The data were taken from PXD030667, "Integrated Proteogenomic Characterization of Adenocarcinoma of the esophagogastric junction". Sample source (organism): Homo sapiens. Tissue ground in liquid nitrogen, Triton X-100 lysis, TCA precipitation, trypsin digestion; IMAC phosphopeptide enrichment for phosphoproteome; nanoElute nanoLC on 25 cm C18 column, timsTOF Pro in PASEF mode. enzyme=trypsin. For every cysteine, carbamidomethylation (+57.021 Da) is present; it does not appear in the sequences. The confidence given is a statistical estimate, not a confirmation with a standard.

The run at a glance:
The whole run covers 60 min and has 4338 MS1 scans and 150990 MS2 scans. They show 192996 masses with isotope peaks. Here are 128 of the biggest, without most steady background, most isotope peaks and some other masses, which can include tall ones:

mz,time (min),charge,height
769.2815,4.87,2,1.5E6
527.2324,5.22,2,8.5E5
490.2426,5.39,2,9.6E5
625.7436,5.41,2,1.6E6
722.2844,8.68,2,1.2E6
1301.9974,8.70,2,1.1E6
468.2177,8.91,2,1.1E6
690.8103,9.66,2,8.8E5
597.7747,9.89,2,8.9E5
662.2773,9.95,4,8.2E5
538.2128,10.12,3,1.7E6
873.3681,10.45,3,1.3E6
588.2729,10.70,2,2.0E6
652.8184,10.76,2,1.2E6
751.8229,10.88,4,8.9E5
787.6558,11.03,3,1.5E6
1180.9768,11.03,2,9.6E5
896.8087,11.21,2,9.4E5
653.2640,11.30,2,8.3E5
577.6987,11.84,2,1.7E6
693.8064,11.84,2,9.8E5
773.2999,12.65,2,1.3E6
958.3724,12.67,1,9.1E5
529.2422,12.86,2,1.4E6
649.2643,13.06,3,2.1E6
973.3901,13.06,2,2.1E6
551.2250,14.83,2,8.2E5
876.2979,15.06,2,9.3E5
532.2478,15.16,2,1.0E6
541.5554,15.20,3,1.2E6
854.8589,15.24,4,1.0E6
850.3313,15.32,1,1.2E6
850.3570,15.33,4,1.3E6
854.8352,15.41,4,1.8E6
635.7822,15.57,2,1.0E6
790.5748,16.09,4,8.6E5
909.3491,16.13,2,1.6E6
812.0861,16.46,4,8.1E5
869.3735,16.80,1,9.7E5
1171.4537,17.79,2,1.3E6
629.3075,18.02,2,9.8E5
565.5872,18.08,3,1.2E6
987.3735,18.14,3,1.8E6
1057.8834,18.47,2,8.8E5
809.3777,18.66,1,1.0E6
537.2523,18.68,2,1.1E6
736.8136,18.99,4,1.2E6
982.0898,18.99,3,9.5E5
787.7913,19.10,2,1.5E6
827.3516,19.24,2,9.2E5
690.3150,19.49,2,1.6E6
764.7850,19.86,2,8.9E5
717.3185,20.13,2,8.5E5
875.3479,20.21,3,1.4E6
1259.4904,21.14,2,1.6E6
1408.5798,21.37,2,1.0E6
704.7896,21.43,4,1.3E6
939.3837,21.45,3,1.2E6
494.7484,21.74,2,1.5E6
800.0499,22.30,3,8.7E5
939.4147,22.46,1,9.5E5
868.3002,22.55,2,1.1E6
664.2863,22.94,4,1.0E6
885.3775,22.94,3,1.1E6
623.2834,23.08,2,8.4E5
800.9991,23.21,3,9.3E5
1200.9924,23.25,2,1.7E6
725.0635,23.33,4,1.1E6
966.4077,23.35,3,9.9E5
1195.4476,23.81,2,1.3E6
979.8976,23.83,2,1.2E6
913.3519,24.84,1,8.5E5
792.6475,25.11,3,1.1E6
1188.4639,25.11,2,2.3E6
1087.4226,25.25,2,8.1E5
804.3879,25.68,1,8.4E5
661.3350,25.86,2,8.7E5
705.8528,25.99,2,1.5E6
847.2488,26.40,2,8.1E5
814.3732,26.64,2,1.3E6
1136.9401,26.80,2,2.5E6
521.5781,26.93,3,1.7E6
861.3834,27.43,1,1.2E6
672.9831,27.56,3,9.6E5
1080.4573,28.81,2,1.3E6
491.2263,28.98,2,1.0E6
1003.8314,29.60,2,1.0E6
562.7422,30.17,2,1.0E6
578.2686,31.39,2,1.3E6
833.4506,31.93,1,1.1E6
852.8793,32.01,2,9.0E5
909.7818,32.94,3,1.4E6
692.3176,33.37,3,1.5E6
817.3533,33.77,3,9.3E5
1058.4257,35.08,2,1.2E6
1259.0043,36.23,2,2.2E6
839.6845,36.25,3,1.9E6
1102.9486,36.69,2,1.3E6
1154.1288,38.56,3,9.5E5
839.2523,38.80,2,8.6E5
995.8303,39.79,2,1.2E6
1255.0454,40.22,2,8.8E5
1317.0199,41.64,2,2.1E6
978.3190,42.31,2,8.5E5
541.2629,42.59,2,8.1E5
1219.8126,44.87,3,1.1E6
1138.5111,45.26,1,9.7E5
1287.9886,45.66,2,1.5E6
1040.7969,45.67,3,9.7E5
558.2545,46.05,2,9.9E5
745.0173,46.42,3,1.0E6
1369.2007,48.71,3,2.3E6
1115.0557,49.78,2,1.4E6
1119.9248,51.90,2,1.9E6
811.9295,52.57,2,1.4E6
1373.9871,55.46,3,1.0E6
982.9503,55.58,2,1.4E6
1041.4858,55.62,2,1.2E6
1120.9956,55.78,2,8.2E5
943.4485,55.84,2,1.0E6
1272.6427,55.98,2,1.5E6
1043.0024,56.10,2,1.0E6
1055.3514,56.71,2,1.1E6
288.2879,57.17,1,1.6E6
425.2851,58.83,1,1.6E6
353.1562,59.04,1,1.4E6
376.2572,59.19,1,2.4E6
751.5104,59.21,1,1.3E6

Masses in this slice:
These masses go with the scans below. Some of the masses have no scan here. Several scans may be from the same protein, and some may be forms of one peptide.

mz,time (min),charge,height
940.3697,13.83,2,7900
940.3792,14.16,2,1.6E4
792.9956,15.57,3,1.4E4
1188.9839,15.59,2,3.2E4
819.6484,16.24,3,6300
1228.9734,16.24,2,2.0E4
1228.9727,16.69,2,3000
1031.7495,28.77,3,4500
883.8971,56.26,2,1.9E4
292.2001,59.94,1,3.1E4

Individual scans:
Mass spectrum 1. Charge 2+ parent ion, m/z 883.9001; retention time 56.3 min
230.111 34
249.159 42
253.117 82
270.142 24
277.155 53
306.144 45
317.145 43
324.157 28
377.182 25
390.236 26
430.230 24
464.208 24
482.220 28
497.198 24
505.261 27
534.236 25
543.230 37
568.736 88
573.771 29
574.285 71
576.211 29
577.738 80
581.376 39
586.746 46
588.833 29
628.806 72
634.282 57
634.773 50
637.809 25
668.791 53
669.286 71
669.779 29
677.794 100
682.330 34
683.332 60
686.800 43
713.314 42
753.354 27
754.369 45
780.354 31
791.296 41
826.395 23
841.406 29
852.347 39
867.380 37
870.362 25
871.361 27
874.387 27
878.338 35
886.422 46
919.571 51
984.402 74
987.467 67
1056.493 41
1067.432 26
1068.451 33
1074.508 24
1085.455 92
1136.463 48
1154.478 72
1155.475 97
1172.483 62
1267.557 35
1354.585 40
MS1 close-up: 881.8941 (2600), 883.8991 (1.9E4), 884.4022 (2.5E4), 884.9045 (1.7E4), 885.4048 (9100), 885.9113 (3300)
Peptide matches:
1. IYIDS(ph)PTNTSISAASF, confident
Fragment matches:
230.111 34 int SAA
249.159 42 a2
253.117 82 y2
270.142 24 ?
277.155 53 b2
306.144 45 y3-H2O
317.145 43 int TNT
324.157 28 y3
377.182 25 y4-H2O
390.236 26 b3
430.230 24 ?
464.208 24 y5-H2O
482.220 28 y5
497.198 24 ?
505.261 27 b4
534.236 25 ?
543.230 37 ?
568.736 88 ?
573.771 29 ?
574.285 71 b5-H3PO4
576.211 29 ?
577.738 80 ?
581.376 39 ?
586.746 46 ?
588.833 29 ?
628.806 72 ?
634.282 57 ?
634.773 50 ?
637.809 25 ?
668.791 53 ?
669.286 71 ?
669.779 29 ?
677.794 100 ?
682.330 34 y7
683.332 60 ?
686.800 43 ?
713.314 42 ?
753.354 27 ?
754.369 45 ?
780.354 31 ?
791.296 41 ?
826.395 23 ?
841.406 29 ?
852.347 39 b7-H2O
867.380 37 ?
870.362 25 b7
871.361 27 b7 isotope
874.387 27 ?
878.338 35 ?
886.422 46 b8-H3PO4
919.571 51 ?
984.402 74 b8
987.467 67 b9-H3PO4
1056.493 41 ?
1067.432 26 b9-H2O
1068.451 33 ?
1074.508 24 b10-H3PO4
1085.455 92 b9
1136.463 48 ?
1154.478 72 b10-H2O
1155.475 97 b10-NH3
1172.483 62 b10
1267.557 35 b11-H2O
1354.585 40 b12-H2O

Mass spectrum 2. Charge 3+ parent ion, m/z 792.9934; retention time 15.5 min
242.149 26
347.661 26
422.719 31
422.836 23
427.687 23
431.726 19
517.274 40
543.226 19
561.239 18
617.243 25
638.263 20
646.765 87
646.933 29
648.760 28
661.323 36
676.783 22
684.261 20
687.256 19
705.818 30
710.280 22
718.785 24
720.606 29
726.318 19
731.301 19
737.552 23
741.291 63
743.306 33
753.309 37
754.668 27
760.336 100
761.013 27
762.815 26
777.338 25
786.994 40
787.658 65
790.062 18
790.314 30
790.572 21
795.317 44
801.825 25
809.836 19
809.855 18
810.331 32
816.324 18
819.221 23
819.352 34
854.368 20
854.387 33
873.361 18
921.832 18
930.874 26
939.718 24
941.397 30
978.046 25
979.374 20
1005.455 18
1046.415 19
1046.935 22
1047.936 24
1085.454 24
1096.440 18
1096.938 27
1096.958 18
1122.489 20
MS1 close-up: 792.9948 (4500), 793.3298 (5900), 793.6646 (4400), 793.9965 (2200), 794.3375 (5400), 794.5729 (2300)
Peptide matches:
1. GQTPNHNQQDGDSGSLGS(ph)PSASR, probable
Fragment matches:
242.149 26 ?
347.661 26 ?
422.719 31 ?
422.836 23 ?
427.687 23 y8(2+)
431.726 19 ?
517.274 40 y5
543.226 19 y11(2+)
561.239 18 ?
617.243 25 ?
638.263 20 b12-NH3(2+)
646.765 87 b12(2+)
646.933 29 ?
648.760 28 ?
661.323 36 ?
676.783 22 ?
684.261 20 y6
687.256 19 ?
705.818 30 ?
710.280 22 b14-NH3(2+)
718.785 24 b14(2+)
720.606 29 ?
726.318 19 ?
731.301 19 b7-H2O
737.552 23 ?
741.291 63 y7
743.306 33 ?
753.309 37 b15-H2O(2+)
754.668 27 ?
760.336 100 prec-H3PO4(3+)
761.013 27 ?
762.815 26 ?
777.338 25 ?
786.994 40 prec-H2O(3+)
787.658 65 ?
790.062 18 ?
790.314 30 ?
790.572 21 ?
795.317 44 ?
801.825 25 ?
809.836 19 ?
809.855 18 b16-H2O(2+)
810.331 32 b16-NH3(2+)
816.324 18 ?
819.221 23 ?
819.352 34 ?
854.368 20 y8
854.387 33 ?
873.361 18 ?
921.832 18 b18-H2O(2+)
930.874 26 b18(2+)
939.718 24 ?
941.397 30 y9
978.046 25 ?
979.374 20 b19(2+)
1005.455 18 b9
1046.415 19 ?
1046.935 22 ?
1047.936 24 ?
1085.454 24 y11
1096.440 18 y21(2+)
1096.938 27 y21(2+) isotope
1096.958 18 ?
1122.489 20 ?

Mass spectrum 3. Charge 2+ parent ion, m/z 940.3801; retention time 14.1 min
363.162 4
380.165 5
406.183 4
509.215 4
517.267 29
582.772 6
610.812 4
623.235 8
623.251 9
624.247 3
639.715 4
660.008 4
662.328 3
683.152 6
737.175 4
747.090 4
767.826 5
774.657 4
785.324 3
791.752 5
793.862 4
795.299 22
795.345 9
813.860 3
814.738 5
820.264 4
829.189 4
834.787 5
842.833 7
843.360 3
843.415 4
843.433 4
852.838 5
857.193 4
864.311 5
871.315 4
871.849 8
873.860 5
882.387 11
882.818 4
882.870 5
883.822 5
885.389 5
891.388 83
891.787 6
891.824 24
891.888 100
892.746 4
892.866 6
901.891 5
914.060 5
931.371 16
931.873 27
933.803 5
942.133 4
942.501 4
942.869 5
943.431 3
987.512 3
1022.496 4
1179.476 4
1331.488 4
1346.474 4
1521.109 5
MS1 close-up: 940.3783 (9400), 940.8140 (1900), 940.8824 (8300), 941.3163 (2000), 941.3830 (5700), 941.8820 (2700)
Peptide matches:
1. HNQQDGDSGSLGS(ph)PSASR, possible
2. HNQQDGDSGS(ph)LGSPSASR, unlikely
3. HNQQDGDS(ph)GSLGSPSASR, unlikely
Fragment matches under the best match:
363.162 4 ?
380.165 5 b3
406.183 4 ?
509.215 4 ?
517.267 29 y5
582.772 6 ?
610.812 4 ?
623.235 8 ?
623.251 9 b5
624.247 3 ?
639.715 4 ?
660.008 4 ?
662.328 3 ?
683.152 6 ?
737.175 4 ?
747.090 4 ?
767.826 5 ?
774.657 4 ?
785.324 3 ?
791.752 5 ?
793.862 4 ?
795.299 22 b7
795.345 9 ?
813.860 3 ?
814.738 5 ?
820.264 4 ?
829.189 4 ?
834.787 5 ?
842.833 7 ?
843.360 3 ?
843.415 4 ?
843.433 4 y9-H3PO4
852.838 5 ?
857.193 4 ?
864.311 5 b8-H2O
871.315 4 ?
871.849 8 y17(2+)
873.860 5 ?
882.387 11 ?
882.818 4 ?
882.870 5 ?
883.822 5 ?
885.389 5 ?
891.388 83 prec-H3PO4(2+)
891.787 6 ?
891.824 24 ?
891.888 100 prec-H3PO4(2+) isotope
892.746 4 ?
892.866 6 ?
901.891 5 ?
914.060 5 ?
931.371 16 prec-H2O(2+)
931.873 27 prec-NH3(2+)
933.803 5 ?
942.133 4 ?
942.501 4 ?
942.869 5 ?
943.431 3 ?
987.512 3 ?
1022.496 4 ?
1179.476 4 ?
1331.488 4 ?
1346.474 4 ?
1521.109 5 ?

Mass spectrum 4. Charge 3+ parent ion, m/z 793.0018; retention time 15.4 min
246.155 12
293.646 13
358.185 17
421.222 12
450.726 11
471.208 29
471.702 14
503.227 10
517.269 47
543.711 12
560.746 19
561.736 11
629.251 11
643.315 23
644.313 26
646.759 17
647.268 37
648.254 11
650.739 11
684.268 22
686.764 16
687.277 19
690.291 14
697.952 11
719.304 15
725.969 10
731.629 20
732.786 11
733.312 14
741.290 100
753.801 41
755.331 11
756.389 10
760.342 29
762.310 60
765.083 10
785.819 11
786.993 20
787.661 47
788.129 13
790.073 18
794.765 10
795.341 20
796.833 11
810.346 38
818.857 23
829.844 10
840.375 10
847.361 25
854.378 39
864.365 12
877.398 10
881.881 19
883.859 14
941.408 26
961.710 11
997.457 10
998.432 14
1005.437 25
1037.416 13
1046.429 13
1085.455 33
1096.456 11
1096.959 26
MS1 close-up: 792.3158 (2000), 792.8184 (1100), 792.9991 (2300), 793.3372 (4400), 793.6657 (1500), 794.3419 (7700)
Same precursor as scan 2 and at about the same time. Recurring here: that scan's b12(2+), y5, y6, y7, y8, y9, y11 and y21(2+).
Peptide matches:
1. GQTPNHNQQDGDSGSLGS(ph)PSASR, confident
Fragment matches:
246.155 12 ?
293.646 13 y6-H3PO4(2+)
358.185 17 ?
421.222 12 ?
450.726 11 y10-H3PO4(2+)
471.208 29 y9(2+)
471.702 14 ?
503.227 10 b9(2+)
517.269 47 y5
543.711 12 ?
560.746 19 b10(2+)
561.736 11 ?
629.251 11 y13(2+)
643.315 23 y7-H3PO4
644.313 26 ?
646.759 17 b12(2+)
647.268 37 ?
648.254 11 ?
650.739 11 ?
684.268 22 y6
686.764 16 y14(2+)
687.277 19 ?
690.291 14 b13(2+)
697.952 11 ?
719.304 15 ?
725.969 10 ?
731.629 20 ?
732.786 11 ?
733.312 14 ?
741.290 100 y7
753.801 41 b15-NH3(2+)
755.331 11 ?
756.389 10 y8-H3PO4
760.342 29 prec-H3PO4(3+)
762.310 60 b15(2+)
765.083 10 ?
785.819 11 ?
786.993 20 prec-H2O(3+)
787.661 47 ?
788.129 13 ?
790.073 18 ?
794.765 10 ?
795.341 20 ?
796.833 11 ?
810.346 38 b16-NH3(2+)
818.857 23 b16(2+)
829.844 10 ?
840.375 10 ?
847.361 25 b17(2+)
854.378 39 y8
864.365 12 ?
877.398 10 b8
881.881 19 b18-H3PO4(2+)
883.859 14 ?
941.408 26 y9
961.710 11 ?
997.457 10 ?
998.432 14 y10
1005.437 25 b9
1037.416 13 y20-NH3(2+)
1046.429 13 ?
1085.455 33 y11
1096.456 11 y21(2+)
1096.959 26 y21(2+) isotope

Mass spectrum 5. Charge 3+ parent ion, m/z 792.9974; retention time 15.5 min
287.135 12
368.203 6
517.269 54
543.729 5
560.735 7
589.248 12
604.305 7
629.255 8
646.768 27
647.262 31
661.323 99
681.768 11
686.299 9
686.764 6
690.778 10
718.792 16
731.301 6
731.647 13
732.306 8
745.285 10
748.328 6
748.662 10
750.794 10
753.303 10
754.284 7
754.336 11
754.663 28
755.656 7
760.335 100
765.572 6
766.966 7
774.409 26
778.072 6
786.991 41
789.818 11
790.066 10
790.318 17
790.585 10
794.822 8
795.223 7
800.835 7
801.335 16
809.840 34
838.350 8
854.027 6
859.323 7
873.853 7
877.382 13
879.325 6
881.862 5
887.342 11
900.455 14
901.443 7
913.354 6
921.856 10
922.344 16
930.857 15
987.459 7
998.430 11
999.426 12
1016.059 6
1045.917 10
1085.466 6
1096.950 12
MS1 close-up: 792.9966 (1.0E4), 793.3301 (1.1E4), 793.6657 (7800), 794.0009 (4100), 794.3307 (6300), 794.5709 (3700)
Same precursor as scan 2 and at about the same time. A modification may sit on another residue here, which would move the fragments between the two sites. Recurring here: scan 2's b12(2+), b14(2+), b18(2+), y5 and y11.
Peptide matches:
1. GQTPNHNQQDGDSGS(ph)LGSPSASR, confident
Fragment matches:
287.135 12 b3
368.203 6 ?
517.269 54 y5
543.729 5 ?
560.735 7 b10(2+)
589.248 12 b11(2+)
604.305 7 y6
629.255 8 y13(2+)
646.768 27 b12(2+)
647.262 31 ?
661.323 99 y7
681.768 11 b13-NH3(2+)
686.299 9 ?
686.764 6 y14(2+)
690.778 10 ?
718.792 16 b14(2+)
731.301 6 y21(3+)
731.647 13 ?
732.306 8 b7-NH3
745.285 10 ?
748.328 6 ?
748.662 10 ?
750.794 10 y15(2+)
753.303 10 b15-H3PO4(2+)
754.284 7 ?
754.336 11 ?
754.663 28 ?
755.656 7 ?
760.335 100 prec-H3PO4(3+)
765.572 6 ?
766.966 7 ?
774.409 26 y8
778.072 6 ?
786.991 41 prec-H2O(3+)
789.818 11 ?
790.066 10 ?
790.318 17 ?
790.585 10 ?
794.822 8 ?
795.223 7 ?
800.835 7 ?
801.335 16 ?
809.840 34 b16-H3PO4(2+)
838.350 8 b17-H3PO4(2+)
854.027 6 ?
859.323 7 ?
873.853 7 ?
877.382 13 b8
879.325 6 ?
881.862 5 b18-H3PO4(2+)
887.342 11 b17(2+)
900.455 14 y10-H3PO4
901.443 7 ?
913.354 6 ?
921.856 10 b18-H2O(2+)
922.344 16 b18-NH3(2+)
930.857 15 b18(2+)
987.459 7 ?
998.430 11 y10
999.426 12 y10 isotope
1016.059 6 ?
1045.917 10 y20(2+)
1085.466 6 y11
1096.950 12 ?

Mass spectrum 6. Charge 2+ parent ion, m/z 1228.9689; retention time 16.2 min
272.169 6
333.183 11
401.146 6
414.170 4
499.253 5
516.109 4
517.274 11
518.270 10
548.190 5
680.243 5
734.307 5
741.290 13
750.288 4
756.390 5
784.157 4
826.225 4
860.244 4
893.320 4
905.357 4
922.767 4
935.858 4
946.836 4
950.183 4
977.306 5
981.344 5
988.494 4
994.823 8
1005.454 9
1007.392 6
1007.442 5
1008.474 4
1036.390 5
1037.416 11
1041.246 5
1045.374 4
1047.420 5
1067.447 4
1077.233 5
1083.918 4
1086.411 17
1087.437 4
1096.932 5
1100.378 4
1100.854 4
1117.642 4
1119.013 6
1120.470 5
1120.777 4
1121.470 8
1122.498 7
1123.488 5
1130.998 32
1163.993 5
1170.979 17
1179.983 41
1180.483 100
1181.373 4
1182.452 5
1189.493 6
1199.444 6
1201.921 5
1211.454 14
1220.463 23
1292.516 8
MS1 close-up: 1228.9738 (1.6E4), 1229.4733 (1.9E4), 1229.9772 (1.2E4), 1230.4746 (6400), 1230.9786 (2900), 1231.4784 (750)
Peptide matches:
1. GQTPNHNQQDGDS(ph)GSLGS(ph)PSASR, possible
2. GQTPNHNQQDGDSGS(ph)LGS(ph)PSASR, unlikely
3. GQTPNHNQQDGDS(ph)GSLGSPS(ph)ASR, unlikely
4. GQTPNHNQQDGDSGS(ph)LGSPS(ph)ASR, unlikely
Fragment matches under the best match:
272.169 6 ?
333.183 11 y3
401.146 6 ?
414.170 4 ?
499.253 5 y5-H2O
516.109 4 ?
517.274 11 y5
518.270 10 ?
548.190 5 ?
680.243 5 ?
734.307 5 ?
741.290 13 y7
750.288 4 ?
756.390 5 y8-H3PO4
784.157 4 ?
826.225 4 ?
860.244 4 ?
893.320 4 ?
905.357 4 ?
922.767 4 ?
935.858 4 ?
946.836 4 ?
950.183 4 ?
977.306 5 ?
981.344 5 ?
988.494 4 ?
994.823 8 ?
1005.454 9 b9
1007.392 6 ?
1007.442 5 ?
1008.474 4 ?
1036.390 5 ?
1037.416 11 ?
1041.246 5 ?
1045.374 4 ?
1047.420 5 ?
1067.447 4 y11-H3PO4
1077.233 5 ?
1083.918 4 ?
1086.411 17 ?
1087.437 4 y21-H3PO4(2+)
1096.932 5 ?
1100.378 4 ?
1100.854 4 ?
1117.642 4 ?
1119.013 6 ?
1120.470 5 b10
1120.777 4 ?
1121.470 8 ?
1122.498 7 ?
1123.488 5 ?
1130.998 32 ?
1163.993 5 ?
1170.979 17 ?
1179.983 41 prec-H3PO4(2+)
1180.483 100 prec-H3PO4(2+) isotope
1181.373 4 ?
1182.452 5 ?
1189.493 6 ?
1199.444 6 ?
1201.921 5 ?
1211.454 14 ?
1220.463 23 prec-NH3(2+)
1292.516 8 b12

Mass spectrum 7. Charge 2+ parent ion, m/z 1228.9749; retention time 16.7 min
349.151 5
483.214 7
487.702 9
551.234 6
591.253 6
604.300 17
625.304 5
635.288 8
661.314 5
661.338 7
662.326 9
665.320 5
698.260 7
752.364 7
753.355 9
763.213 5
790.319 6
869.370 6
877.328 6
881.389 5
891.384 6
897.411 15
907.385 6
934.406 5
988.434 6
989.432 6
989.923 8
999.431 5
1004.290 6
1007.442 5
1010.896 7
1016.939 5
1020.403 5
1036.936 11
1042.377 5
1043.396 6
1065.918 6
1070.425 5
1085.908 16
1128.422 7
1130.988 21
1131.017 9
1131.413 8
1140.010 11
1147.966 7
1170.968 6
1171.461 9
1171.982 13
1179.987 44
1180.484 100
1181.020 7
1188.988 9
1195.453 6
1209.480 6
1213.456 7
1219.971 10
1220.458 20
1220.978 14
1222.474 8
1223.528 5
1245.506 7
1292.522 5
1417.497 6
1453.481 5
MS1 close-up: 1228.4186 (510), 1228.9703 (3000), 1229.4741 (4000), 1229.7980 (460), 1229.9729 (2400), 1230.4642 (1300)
Peptide matches:
1. GQTPNHNQQDGDS(ph)GS(ph)LGSPSASR, possible
Fragment matches:
349.151 5 ?
483.214 7 ?
487.702 9 ?
551.234 6 ?
591.253 6 ?
604.300 17 y6
625.304 5 ?
635.288 8 b6
661.314 5 ?
661.338 7 ?
662.326 9 ?
665.320 5 ?
698.260 7 ?
752.364 7 ?
753.355 9 ?
763.213 5 ?
790.319 6 ?
869.370 6 ?
877.328 6 ?
881.389 5 ?
891.384 6 ?
897.411 15 ?
907.385 6 ?
934.406 5 ?
988.434 6 ?
989.432 6 ?
989.923 8 ?
999.431 5 ?
1004.290 6 ?
1007.442 5 ?
1010.896 7 ?
1016.939 5 ?
1020.403 5 ?
1036.936 11 ?
1042.377 5 ?
1043.396 6 ?
1065.918 6 ?
1070.425 5 ?
1085.908 16 y20(2+)
1128.422 7 ?
1130.988 21 ?
1131.017 9 ?
1131.413 8 ?
1140.010 11 ?
1147.966 7 ?
1170.968 6 ?
1171.461 9 ?
1171.982 13 ?
1179.987 44 prec-H3PO4(2+)
1180.484 100 prec-H3PO4(2+) isotope
1181.020 7 ?
1188.988 9 ?
1195.453 6 ?
1209.480 6 ?
1213.456 7 ?
1219.971 10 prec-H2O(2+)
1220.458 20 prec-NH3(2+)
1220.978 14 ?
1222.474 8 ?
1223.528 5 ?
1245.506 7 ?
1292.522 5 b12
1417.497 6 ?
1453.481 5 ?

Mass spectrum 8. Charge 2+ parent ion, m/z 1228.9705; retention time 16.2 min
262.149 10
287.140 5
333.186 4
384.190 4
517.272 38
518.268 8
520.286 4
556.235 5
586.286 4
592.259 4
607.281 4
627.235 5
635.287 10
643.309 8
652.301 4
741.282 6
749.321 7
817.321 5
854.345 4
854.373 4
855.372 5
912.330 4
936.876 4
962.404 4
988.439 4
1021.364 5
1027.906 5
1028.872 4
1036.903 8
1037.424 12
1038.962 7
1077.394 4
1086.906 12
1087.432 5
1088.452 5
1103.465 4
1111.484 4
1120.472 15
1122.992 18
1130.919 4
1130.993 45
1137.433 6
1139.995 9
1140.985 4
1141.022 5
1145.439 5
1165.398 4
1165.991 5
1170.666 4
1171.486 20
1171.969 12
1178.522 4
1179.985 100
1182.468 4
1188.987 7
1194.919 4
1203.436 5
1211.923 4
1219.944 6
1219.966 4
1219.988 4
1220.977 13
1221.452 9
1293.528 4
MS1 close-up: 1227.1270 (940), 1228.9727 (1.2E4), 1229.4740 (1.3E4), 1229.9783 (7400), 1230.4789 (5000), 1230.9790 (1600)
Against scan 4, this peptide measures about 79.94 Da heavier. Shared peaks include scan 4's y5, y7 and y8. Moved by the same mass: scan 4's y9 to 1021.364.
Peptide matches:
1. GQTPNHNQQDGDSGS(ph)LGS(ph)PSASR, possible
2. GQTPNHNQQDGDS(ph)GSLGS(ph)PSASR, possible
Fragment matches under the best match:
262.149 10 y2
287.140 5 ?
333.186 4 y3
384.190 4 b4
517.272 38 y5
518.268 8 ?
520.286 4 ?
556.235 5 ?
586.286 4 y6-H3PO4
592.259 4 ?
607.281 4 ?
627.235 5 ?
635.287 10 b6
643.309 8 y7-H3PO4
652.301 4 ?
741.282 6 y7
749.321 7 b7
817.321 5 ?
854.345 4 ?
854.373 4 y8
855.372 5 ?
912.330 4 ?
936.876 4 ?
962.404 4 ?
988.439 4 ?
1021.364 5 y9
1027.906 5 ?
1028.872 4 y19-NH3(2+)
1036.903 8 ?
1037.424 12 ?
1038.962 7 ?
1077.394 4 y20-NH3(2+)
1086.906 12 ?
1087.432 5 y21-H3PO4(2+)
1088.452 5 ?
1103.465 4 ?
1111.484 4 ?
1120.472 15 b10
1122.992 18 ?
1130.919 4 ?
1130.993 45 ?
1137.433 6 ?
1139.995 9 ?
1140.985 4 ?
1141.022 5 ?
1145.439 5 ?
1165.398 4 ?
1165.991 5 ?
1170.666 4 ?
1171.486 20 ?
1171.969 12 ?
1178.522 4 ?
1179.985 100 prec-H3PO4(2+)
1182.468 4 y12-H3PO4
1188.987 7 ?
1194.919 4 ?
1203.436 5 ?
1211.923 4 ?
1219.944 6 ?
1219.966 4 prec-H2O(2+)
1219.988 4 ?
1220.977 13 ?
1221.452 9 ?
1293.528 4 ?

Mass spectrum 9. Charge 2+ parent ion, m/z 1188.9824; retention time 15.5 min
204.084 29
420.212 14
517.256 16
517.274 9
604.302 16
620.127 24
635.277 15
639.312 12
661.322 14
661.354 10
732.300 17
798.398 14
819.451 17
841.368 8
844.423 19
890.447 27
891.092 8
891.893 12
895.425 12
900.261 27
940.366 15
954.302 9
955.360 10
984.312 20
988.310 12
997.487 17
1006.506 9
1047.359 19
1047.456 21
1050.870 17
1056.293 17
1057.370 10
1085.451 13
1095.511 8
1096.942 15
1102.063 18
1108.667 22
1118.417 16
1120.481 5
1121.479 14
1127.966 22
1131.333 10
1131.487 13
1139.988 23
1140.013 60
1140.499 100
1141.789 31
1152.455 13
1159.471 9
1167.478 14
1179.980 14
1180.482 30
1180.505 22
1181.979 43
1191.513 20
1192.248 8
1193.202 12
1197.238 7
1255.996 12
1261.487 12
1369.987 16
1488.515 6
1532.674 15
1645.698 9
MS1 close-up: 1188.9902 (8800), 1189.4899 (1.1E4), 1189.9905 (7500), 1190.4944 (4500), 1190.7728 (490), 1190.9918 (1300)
Peptide matches:
1. GQTPNHNQQDGDSGS(ph)LGSPSASR, possible
2. GQTPNHNQQDGDS(ph)GSLGSPSASR, possible
Fragment matches under the best match:
204.084 29 ?
420.212 14 y4
517.256 16 ?
517.274 9 y5
604.302 16 y6
620.127 24 ?
635.277 15 b6
639.312 12 ?
661.322 14 y7
661.354 10 ?
732.300 17 b7-NH3
798.398 14 ?
819.451 17 ?
841.368 8 ?
844.423 19 ?
890.447 27 ?
891.092 8 ?
891.893 12 ?
895.425 12 ?
900.261 27 ?
940.366 15 y18(2+)
954.302 9 ?
955.360 10 ?
984.312 20 ?
988.310 12 ?
997.487 17 ?
1006.506 9 ?
1047.359 19 ?
1047.456 21 y21-H3PO4(2+)
1050.870 17 ?
1056.293 17 ?
1057.370 10 ?
1085.451 13 y11
1095.511 8 ?
1096.942 15 ?
1102.063 18 ?
1108.667 22 ?
1118.417 16 ?
1120.481 5 b10
1121.479 14 ?
1127.966 22 ?
1131.333 10 ?
1131.487 13 ?
1139.988 23 ?
1140.013 60 prec-H3PO4(2+)
1140.499 100 ?
1141.789 31 ?
1152.455 13 ?
1159.471 9 b11-H2O
1167.478 14 ?
1179.980 14 prec-H2O(2+)
1180.482 30 prec-NH3(2+)
1180.505 22 ?
1181.979 43 ?
1191.513 20 ?
1192.248 8 ?
1193.202 12 ?
1197.238 7 ?
1255.996 12 ?
1261.487 12 ?
1369.987 16 ?
1488.515 6 ?
1532.674 15 ?
1645.698 9 ?

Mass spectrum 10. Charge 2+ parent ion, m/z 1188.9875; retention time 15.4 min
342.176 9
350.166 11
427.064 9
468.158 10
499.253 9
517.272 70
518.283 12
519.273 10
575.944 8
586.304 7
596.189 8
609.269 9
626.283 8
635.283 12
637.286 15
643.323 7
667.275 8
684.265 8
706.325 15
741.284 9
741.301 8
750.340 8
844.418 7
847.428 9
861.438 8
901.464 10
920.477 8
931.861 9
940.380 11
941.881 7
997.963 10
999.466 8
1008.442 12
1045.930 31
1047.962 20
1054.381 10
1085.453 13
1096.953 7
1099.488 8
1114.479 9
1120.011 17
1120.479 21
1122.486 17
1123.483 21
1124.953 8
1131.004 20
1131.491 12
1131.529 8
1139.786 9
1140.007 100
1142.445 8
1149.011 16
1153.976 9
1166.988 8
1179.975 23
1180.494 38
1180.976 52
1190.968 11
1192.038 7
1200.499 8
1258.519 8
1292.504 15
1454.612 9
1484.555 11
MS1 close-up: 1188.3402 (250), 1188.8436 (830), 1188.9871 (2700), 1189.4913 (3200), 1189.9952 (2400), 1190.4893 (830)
The same neutral mass as scan 2, at another charge and at about the same time. The peaks in common include scan 2's y5, y6, y7 and y11.
Peptide matches:
1. GQTPNHNQQDGDSGSLGS(ph)PSASR, likely
2. GQTPNHNQQDGDS(ph)GSLGSPSASR, unlikely
Fragment matches under the best match:
342.176 9 ?
350.166 11 ?
427.064 9 ?
468.158 10 ?
499.253 9 y5-H2O
517.272 70 y5
518.283 12 ?
519.273 10 ?
575.944 8 ?
586.304 7 y6-H3PO4
596.189 8 ?
609.269 9 ?
626.283 8 ?
635.283 12 b6
637.286 15 ?
643.323 7 y7-H3PO4
667.275 8 ?
684.265 8 y6
706.325 15 ?
741.284 9 ?
741.301 8 y7
750.340 8 ?
844.418 7 ?
847.428 9 ?
861.438 8 ?
901.464 10 ?
920.477 8 ?
931.861 9 y18-NH3(2+)
940.380 11 y18(2+)
941.881 7 ?
997.963 10 ?
999.466 8 ?
1008.442 12 ?
1045.930 31 y20(2+)
1047.962 20 ?
1054.381 10 ?
1085.453 13 y11
1096.953 7 ?
1099.488 8 ?
1114.479 9 ?
1120.011 17 ?
1120.479 21 b10
1122.486 17 ?
1123.483 21 ?
1124.953 8 ?
1131.004 20 ?
1131.491 12 ?
1131.529 8 ?
1139.786 9 ?
1140.007 100 prec-H3PO4(2+)
1142.445 8 ?
1149.011 16 ?
1153.976 9 ?
1166.988 8 ?
1179.975 23 prec-H2O(2+)
1180.494 38 prec-NH3(2+)
1180.976 52 ?
1190.968 11 ?
1192.038 7 ?
1200.499 8 y12
1258.519 8 ?
1292.504 15 b12
1454.612 9 ?
1484.555 11 ?

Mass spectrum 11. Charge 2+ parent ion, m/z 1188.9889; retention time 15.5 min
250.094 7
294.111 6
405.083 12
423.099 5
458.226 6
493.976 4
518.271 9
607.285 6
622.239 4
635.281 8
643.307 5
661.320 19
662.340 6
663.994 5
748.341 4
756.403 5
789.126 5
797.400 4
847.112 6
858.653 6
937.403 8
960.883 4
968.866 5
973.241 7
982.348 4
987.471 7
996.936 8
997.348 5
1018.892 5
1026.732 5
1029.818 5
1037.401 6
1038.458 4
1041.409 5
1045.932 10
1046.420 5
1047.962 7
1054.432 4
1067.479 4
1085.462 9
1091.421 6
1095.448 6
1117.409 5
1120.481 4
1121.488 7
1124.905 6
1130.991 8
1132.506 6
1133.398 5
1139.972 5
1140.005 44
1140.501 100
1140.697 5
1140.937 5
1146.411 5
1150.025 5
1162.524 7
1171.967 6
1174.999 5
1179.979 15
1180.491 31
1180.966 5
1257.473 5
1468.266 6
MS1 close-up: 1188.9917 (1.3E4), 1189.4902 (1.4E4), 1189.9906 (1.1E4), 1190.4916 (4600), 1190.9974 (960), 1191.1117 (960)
Peptide matches:
1. GQTPNHNQQDGDSGS(ph)LGSPSASR, unlikely
2. GQTPNHNQQDGDS(ph)GSLGSPSASR, unlikely
3. GQTPNHNQQDGDSGSLGS(ph)PSASR, unlikely
4. GQTPNHNQQDGDSGSLGSPS(ph)ASR, unlikely
Fragment matches under the best match:
250.094 7 ?
294.111 6 ?
405.083 12 ?
423.099 5 ?
458.226 6 ?
493.976 4 ?
518.271 9 ?
607.285 6 ?
622.239 4 ?
635.281 8 b6
643.307 5 y7-H2O
661.320 19 y7
662.340 6 ?
663.994 5 ?
748.341 4 ?
756.403 5 y8-H2O
789.126 5 ?
797.400 4 ?
847.112 6 ?
858.653 6 ?
937.403 8 ?
960.883 4 ?
968.866 5 ?
973.241 7 ?
982.348 4 ?
987.471 7 y11-H3PO4
996.936 8 y20-H3PO4(2+)
997.348 5 ?
1018.892 5 ?
1026.732 5 ?
1029.818 5 ?
1037.401 6 y20-NH3(2+)
1038.458 4 ?
1041.409 5 ?
1045.932 10 y20(2+)
1046.420 5 ?
1047.962 7 ?
1054.432 4 ?
1067.479 4 ?
1085.462 9 y11
1091.421 6 ?
1095.448 6 ?
1117.409 5 ?
1120.481 4 b10
1121.488 7 ?
1124.905 6 ?
1130.991 8 ?
1132.506 6 ?
1133.398 5 ?
1139.972 5 ?
1140.005 44 prec-H3PO4(2+)
1140.501 100 prec-H3PO4(2+) isotope
1140.697 5 ?
1140.937 5 ?
1146.411 5 ?
1150.025 5 ?
1162.524 7 ?
1171.967 6 ?
1174.999 5 ?
1179.979 15 prec-H2O(2+)
1180.491 31 prec-NH3(2+)
1180.966 5 ?
1257.473 5 ?
1468.266 6 ?

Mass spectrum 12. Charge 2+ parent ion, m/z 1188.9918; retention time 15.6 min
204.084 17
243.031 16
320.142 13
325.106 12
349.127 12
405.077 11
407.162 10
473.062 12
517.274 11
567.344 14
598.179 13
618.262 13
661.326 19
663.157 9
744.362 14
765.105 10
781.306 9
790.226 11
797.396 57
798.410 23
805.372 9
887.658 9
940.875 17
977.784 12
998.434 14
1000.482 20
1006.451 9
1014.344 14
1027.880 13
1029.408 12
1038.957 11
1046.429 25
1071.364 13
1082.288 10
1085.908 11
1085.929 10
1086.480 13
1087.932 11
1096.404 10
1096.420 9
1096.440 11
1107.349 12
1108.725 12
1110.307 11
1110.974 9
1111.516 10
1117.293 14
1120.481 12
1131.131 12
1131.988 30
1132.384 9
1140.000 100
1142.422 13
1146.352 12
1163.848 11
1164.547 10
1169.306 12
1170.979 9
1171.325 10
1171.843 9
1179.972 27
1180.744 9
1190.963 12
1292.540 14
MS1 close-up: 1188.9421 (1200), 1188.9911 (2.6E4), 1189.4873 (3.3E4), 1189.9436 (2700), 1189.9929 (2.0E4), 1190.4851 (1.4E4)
Peptide matches:
1. GQTPNHNQQDGDSGS(ph)LGSPSASR, possible
2. GQTPNHNQQDGDS(ph)GSLGSPSASR, unlikely
3. GQTPNHNQQDGDSGSLGS(ph)PSASR, unlikely
Fragment matches under the best match:
204.084 17 ?
243.031 16 ?
320.142 13 ?
325.106 12 ?
349.127 12 ?
405.077 11 ?
407.162 10 ?
473.062 12 ?
517.274 11 y5
567.344 14 ?
598.179 13 ?
618.262 13 b6-NH3
661.326 19 y7
663.157 9 ?
744.362 14 ?
765.105 10 ?
781.306 9 ?
790.226 11 ?
797.396 57 ?
798.410 23 ?
805.372 9 ?
887.658 9 ?
940.875 17 ?
977.784 12 ?
998.434 14 y10
1000.482 20 ?
1006.451 9 ?
1014.344 14 ?
1027.880 13 ?
1029.408 12 ?
1038.957 11 ?
1046.429 25 ?
1071.364 13 ?
1082.288 10 ?
1085.908 11 ?
1085.929 10 ?
1086.480 13 ?
1087.932 11 y21-NH3(2+)
1096.404 10 ?
1096.420 9 ?
1096.440 11 y21(2+)
1107.349 12 ?
1108.725 12 ?
1110.307 11 ?
1110.974 9 ?
1111.516 10 y22-H3PO4(2+)
1117.293 14 ?
1120.481 12 b10
1131.131 12 ?
1131.988 30 ?
1132.384 9 ?
1140.000 100 prec-H3PO4(2+)
1142.422 13 ?
1146.352 12 ?
1163.848 11 ?
1164.547 10 ?
1169.306 12 ?
1170.979 9 ?
1171.325 10 ?
1171.843 9 ?
1179.972 27 ?
1180.744 9 ?
1190.963 12 ?
1292.540 14 b12

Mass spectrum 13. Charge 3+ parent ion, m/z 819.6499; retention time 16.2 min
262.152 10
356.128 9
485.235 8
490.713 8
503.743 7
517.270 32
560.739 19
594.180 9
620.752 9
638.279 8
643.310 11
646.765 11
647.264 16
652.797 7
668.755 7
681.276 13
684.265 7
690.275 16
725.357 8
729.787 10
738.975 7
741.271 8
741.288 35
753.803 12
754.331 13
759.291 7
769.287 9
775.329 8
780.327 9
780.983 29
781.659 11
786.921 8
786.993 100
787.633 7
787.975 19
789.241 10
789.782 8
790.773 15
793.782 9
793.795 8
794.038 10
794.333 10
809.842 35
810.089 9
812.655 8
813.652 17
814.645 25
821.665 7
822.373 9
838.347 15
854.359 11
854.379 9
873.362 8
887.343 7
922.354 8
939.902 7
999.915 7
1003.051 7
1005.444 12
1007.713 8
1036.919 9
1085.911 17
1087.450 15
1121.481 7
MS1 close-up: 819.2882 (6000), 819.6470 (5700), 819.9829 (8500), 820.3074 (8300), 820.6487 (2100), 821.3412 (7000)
Against scan 4, this peptide measures about 79.94 Da heavier. Shared peaks include scan 4's b9, b10(2+), b12(2+), b13(2+), y5, y6, y7 and y8. Moved by the same mass, divided by the ion's charge: that scan's b17(2+) to 887.343.
Peptide matches:
1. GQTPNHNQQDGDSGS(ph)LGS(ph)PSASR, possible
2. GQTPNHNQQDGDS(ph)GSLGS(ph)PSASR, unlikely
Fragment matches under the best match:
262.152 10 y2
356.128 9 ?
485.235 8 ?
490.713 8 y10-H3PO4(2+)
503.743 7 ?
517.270 32 y5
560.739 19 b10(2+)
594.180 9 ?
620.752 9 ?
638.279 8 ?
643.310 11 y7-H3PO4
646.765 11 b12(2+)
647.264 16 b12(2+) isotope
652.797 7 ?
668.755 7 ?
681.276 13 b13-H2O(2+)
684.265 7 y6
690.275 16 b13(2+)
725.357 8 ?
729.787 10 ?
738.975 7 ?
741.271 8 ?
741.288 35 y7
753.803 12 ?
754.331 13 ?
759.291 7 ?
769.287 9 ?
775.329 8 ?
780.327 9 ?
780.983 29 ?
781.659 11 ?
786.921 8 ?
786.993 100 prec-H3PO4(3+)
787.633 7 ?
787.975 19 ?
789.241 10 ?
789.782 8 ?
790.773 15 y15(2+)
793.782 9 b15-NH3(2+)
793.795 8 ?
794.038 10 ?
794.333 10 ?
809.842 35 b16-H3PO4(2+)
810.089 9 ?
812.655 8 ?
813.652 17 prec-H2O(3+)
814.645 25 ?
821.665 7 ?
822.373 9 ?
838.347 15 b17-H3PO4(2+)
854.359 11 ?
854.379 9 y8
873.362 8 ?
887.343 7 b17(2+)
922.354 8 ?
939.902 7 ?
999.915 7 ?
1003.051 7 ?
1005.444 12 b9
1007.713 8 ?
1036.919 9 y20-H3PO4(2+)
1085.911 17 y20(2+)
1087.450 15 y21-H3PO4(2+)
1121.481 7 ?

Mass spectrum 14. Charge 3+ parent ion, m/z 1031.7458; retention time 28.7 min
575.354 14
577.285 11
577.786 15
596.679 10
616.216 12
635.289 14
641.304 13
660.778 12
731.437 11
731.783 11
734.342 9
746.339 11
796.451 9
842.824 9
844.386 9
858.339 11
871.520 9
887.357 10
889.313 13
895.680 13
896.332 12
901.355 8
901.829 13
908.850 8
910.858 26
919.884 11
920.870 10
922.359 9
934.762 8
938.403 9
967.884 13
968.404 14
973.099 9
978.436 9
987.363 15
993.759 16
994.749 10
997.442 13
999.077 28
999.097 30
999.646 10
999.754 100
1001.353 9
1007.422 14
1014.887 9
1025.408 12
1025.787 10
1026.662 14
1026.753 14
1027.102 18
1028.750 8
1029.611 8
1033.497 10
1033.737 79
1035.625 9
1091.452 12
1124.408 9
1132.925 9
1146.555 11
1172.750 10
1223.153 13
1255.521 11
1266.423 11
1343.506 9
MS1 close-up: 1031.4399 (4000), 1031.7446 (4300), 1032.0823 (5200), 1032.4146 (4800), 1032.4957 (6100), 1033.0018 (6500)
Peptide matches:
1. GQTPNHNQQDGDSGS(ph)LGS(ph)PSAS(ph)RESLVK, unlikely
2. GQTPNHNQQDGDS(ph)GSLGS(ph)PSAS(ph)RESLVK, unlikely
3. GQTPNHNQQDGDSGS(ph)LGS(ph)PS(ph)ASRESLVK, unlikely
4. GQTPNHNQQDGDS(ph)GSLGS(ph)PS(ph)ASRESLVK, unlikely
Fragment matches under the best match:
575.354 14 ?
577.285 11 y10(2+)
577.786 15 y10(2+) isotope
596.679 10 ?
616.216 12 ?
635.289 14 b6
641.304 13 ?
660.778 12 y11(2+)
731.437 11 y6
731.783 11 ?
734.342 9 ?
746.339 11 ?
796.451 9 ?
842.824 9 ?
844.386 9 ?
858.339 11 ?
871.520 9 ?
887.357 10 b17(2+)
889.313 13 ?
895.680 13 ?
896.332 12 ?
901.355 8 y16(2+)
901.829 13 ?
908.850 8 ?
910.858 26 ?
919.884 11 ?
920.870 10 ?
922.359 9 ?
934.762 8 ?
938.403 9 y18-H3PO4(2+)
967.884 13 ?
968.404 14 ?
973.099 9 ?
978.436 9 ?
987.363 15 ?
993.759 16 ?
994.749 10 ?
997.442 13 ?
999.077 28 ?
999.097 30 prec-H3PO4(3+)
999.646 10 ?
999.754 100 ?
1001.353 9 ?
1007.422 14 ?
1014.887 9 ?
1025.408 12 ?
1025.787 10 ?
1026.662 14 ?
1026.753 14 ?
1027.102 18 ?
1028.750 8 ?
1029.611 8 ?
1033.497 10 ?
1033.737 79 ?
1035.625 9 ?
1091.452 12 ?
1124.408 9 ?
1132.925 9 b22-H3PO4(2+)
1146.555 11 ?
1172.750 10 ?
1223.153 13 ?
1255.521 11 ?
1266.423 11 ?
1343.506 9 ?

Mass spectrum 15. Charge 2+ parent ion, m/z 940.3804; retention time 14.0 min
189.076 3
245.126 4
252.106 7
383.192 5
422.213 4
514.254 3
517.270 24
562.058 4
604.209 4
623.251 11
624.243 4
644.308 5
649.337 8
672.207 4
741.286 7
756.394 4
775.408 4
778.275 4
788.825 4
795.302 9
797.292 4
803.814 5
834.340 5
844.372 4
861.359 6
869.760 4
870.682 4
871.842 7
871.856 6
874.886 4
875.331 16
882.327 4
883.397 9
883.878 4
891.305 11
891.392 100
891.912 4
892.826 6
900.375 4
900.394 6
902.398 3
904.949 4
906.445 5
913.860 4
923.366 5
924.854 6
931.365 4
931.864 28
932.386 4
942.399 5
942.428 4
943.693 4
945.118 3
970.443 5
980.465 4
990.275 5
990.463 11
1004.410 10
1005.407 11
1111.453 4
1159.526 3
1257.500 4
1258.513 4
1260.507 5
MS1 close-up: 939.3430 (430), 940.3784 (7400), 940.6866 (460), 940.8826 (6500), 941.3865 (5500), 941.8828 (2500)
Peptide matches:
1. HNQQDGDSGSLGS(ph)PSASR, confident
Fragment matches:
189.076 3 ?
245.126 4 y2-NH3
252.106 7 b2
383.192 5 ?
422.213 4 y9-H3PO4(2+)
514.254 3 ?
517.270 24 y5
562.058 4 ?
604.209 4 ?
623.251 11 b5
624.243 4 ?
644.308 5 ?
649.337 8 ?
672.207 4 ?
741.286 7 y7
756.394 4 y8-H3PO4
775.408 4 ?
778.275 4 b7-NH3
788.825 4 ?
795.302 9 b7
797.292 4 ?
803.814 5 ?
834.340 5 ?
844.372 4 ?
861.359 6 ?
869.760 4 ?
870.682 4 ?
871.842 7 ?
871.856 6 y17(2+)
874.886 4 ?
875.331 16 ?
882.327 4 b8
883.397 9 ?
883.878 4 ?
891.305 11 ?
891.392 100 prec-H3PO4(2+)
891.912 4 ?
892.826 6 ?
900.375 4 ?
900.394 6 ?
902.398 3 ?
904.949 4 ?
906.445 5 ?
913.860 4 ?
923.366 5 ?
924.854 6 ?
931.365 4 prec-H2O(2+)
931.864 28 prec-NH3(2+)
932.386 4 ?
942.399 5 ?
942.428 4 ?
943.693 4 ?
945.118 3 ?
970.443 5 ?
980.465 4 ?
990.275 5 ?
990.463 11 ?
1004.410 10 ?
1005.407 11 ?
1111.453 4 ?
1159.526 3 y13-H3PO4
1257.500 4 y13
1258.513 4 y13 isotope
1260.507 5 ?

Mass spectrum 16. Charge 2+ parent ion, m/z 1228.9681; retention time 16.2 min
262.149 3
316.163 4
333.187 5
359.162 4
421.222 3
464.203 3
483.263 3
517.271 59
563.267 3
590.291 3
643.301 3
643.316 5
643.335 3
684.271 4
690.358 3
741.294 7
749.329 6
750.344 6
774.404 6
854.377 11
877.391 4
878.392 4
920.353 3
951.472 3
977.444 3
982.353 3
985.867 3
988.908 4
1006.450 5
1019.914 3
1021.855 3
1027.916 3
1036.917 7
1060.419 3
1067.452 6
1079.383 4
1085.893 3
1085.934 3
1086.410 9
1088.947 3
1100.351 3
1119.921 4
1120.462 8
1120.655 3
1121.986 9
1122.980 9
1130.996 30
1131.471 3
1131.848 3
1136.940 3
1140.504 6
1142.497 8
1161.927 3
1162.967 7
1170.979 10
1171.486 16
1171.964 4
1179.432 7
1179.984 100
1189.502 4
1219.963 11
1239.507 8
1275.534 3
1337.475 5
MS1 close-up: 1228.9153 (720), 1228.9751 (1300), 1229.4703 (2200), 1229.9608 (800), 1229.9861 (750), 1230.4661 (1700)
Compared with scan 4, this peptide measures about 79.94 Da heavier. Shared peaks include scan 4's b8, y5, y6, y7 and y8.
Peptide matches:
1. GQTPNHNQQDGDS(ph)GSLGS(ph)PSASR, likely
2. GQTPNHNQQDGDSGS(ph)LGS(ph)PSASR, unlikely
Fragment matches under the best match:
262.149 3 y2
316.163 4 y3-NH3
333.187 5 y3
359.162 4 ?
421.222 3 ?
464.203 3 ?
483.263 3 ?
517.271 59 y5
563.267 3 ?
590.291 3 ?
643.301 3 ?
643.316 5 y7-H3PO4
643.335 3 ?
684.271 4 y6
690.358 3 ?
741.294 7 y7
749.329 6 b7
750.344 6 ?
774.404 6 ?
854.377 11 y8
877.391 4 b8
878.392 4 b8 isotope
920.353 3 ?
951.472 3 ?
977.444 3 ?
982.353 3 ?
985.867 3 ?
988.908 4 ?
1006.450 5 ?
1019.914 3 ?
1021.855 3 ?
1027.916 3 ?
1036.917 7 y20-H3PO4(2+)
1060.419 3 ?
1067.452 6 y11-H3PO4
1079.383 4 ?
1085.893 3 y20(2+)
1085.934 3 ?
1086.410 9 ?
1088.947 3 ?
1100.351 3 ?
1119.921 4 ?
1120.462 8 b10
1120.655 3 ?
1121.986 9 ?
1122.980 9 ?
1130.996 30 ?
1131.471 3 ?
1131.848 3 ?
1136.940 3 ?
1140.504 6 ?
1142.497 8 ?
1161.927 3 ?
1162.967 7 ?
1170.979 10 ?
1171.486 16 ?
1171.964 4 ?
1179.432 7 ?
1179.984 100 prec-H3PO4(2+)
1189.502 4 ?
1219.963 11 prec-H2O(2+)
1239.507 8 y13-H3PO4
1275.534 3 ?
1337.475 5 y13

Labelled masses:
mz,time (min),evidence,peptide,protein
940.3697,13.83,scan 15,HNQQDGDSGSLGS(ph)PSASR,SMPD3
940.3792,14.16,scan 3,HNQQDGDSGSLGS(ph)PSASR (only a guess),"SMPD3, if the peptide is right"
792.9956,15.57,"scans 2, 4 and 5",GQTPNHNQQDGDSGS(ph)LGSPSASR,SMPD3
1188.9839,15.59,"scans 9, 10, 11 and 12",GQTPNHNQQDGDSGSLGS(ph)PSASR (site uncertain),SMPD3
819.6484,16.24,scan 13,GQTPNHNQQDGDSGS(ph)LGS(ph)PSASR (site uncertain),SMPD3
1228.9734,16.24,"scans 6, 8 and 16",GQTPNHNQQDGDS(ph)GSLGS(ph)PSASR (site uncertain),SMPD3
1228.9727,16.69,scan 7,GQTPNHNQQDGDS(ph)GS(ph)LGSPSASR (only a guess),"SMPD3, if the peptide is right"
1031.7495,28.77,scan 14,GQTPNHNQQDGDSGS(ph)LGS(ph)PSAS(ph)RESLVK (only a guess),"SMPD3, if the peptide is right"
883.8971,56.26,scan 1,IYIDS(ph)PTNTSISAASF,SMPD3
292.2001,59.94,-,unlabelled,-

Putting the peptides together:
- Scans 1, 2, 4, 5, 6, 8, 9, 10, 12, 13, 15 and 16: 3 peptides of Sphingomyelin phosphodiesterase 3 (SMPD3, Q9NY59). These scans cover residues 169-184 and 277-299 of its 655 residues. Scans 3, 7, 11 and 14 may belong here too.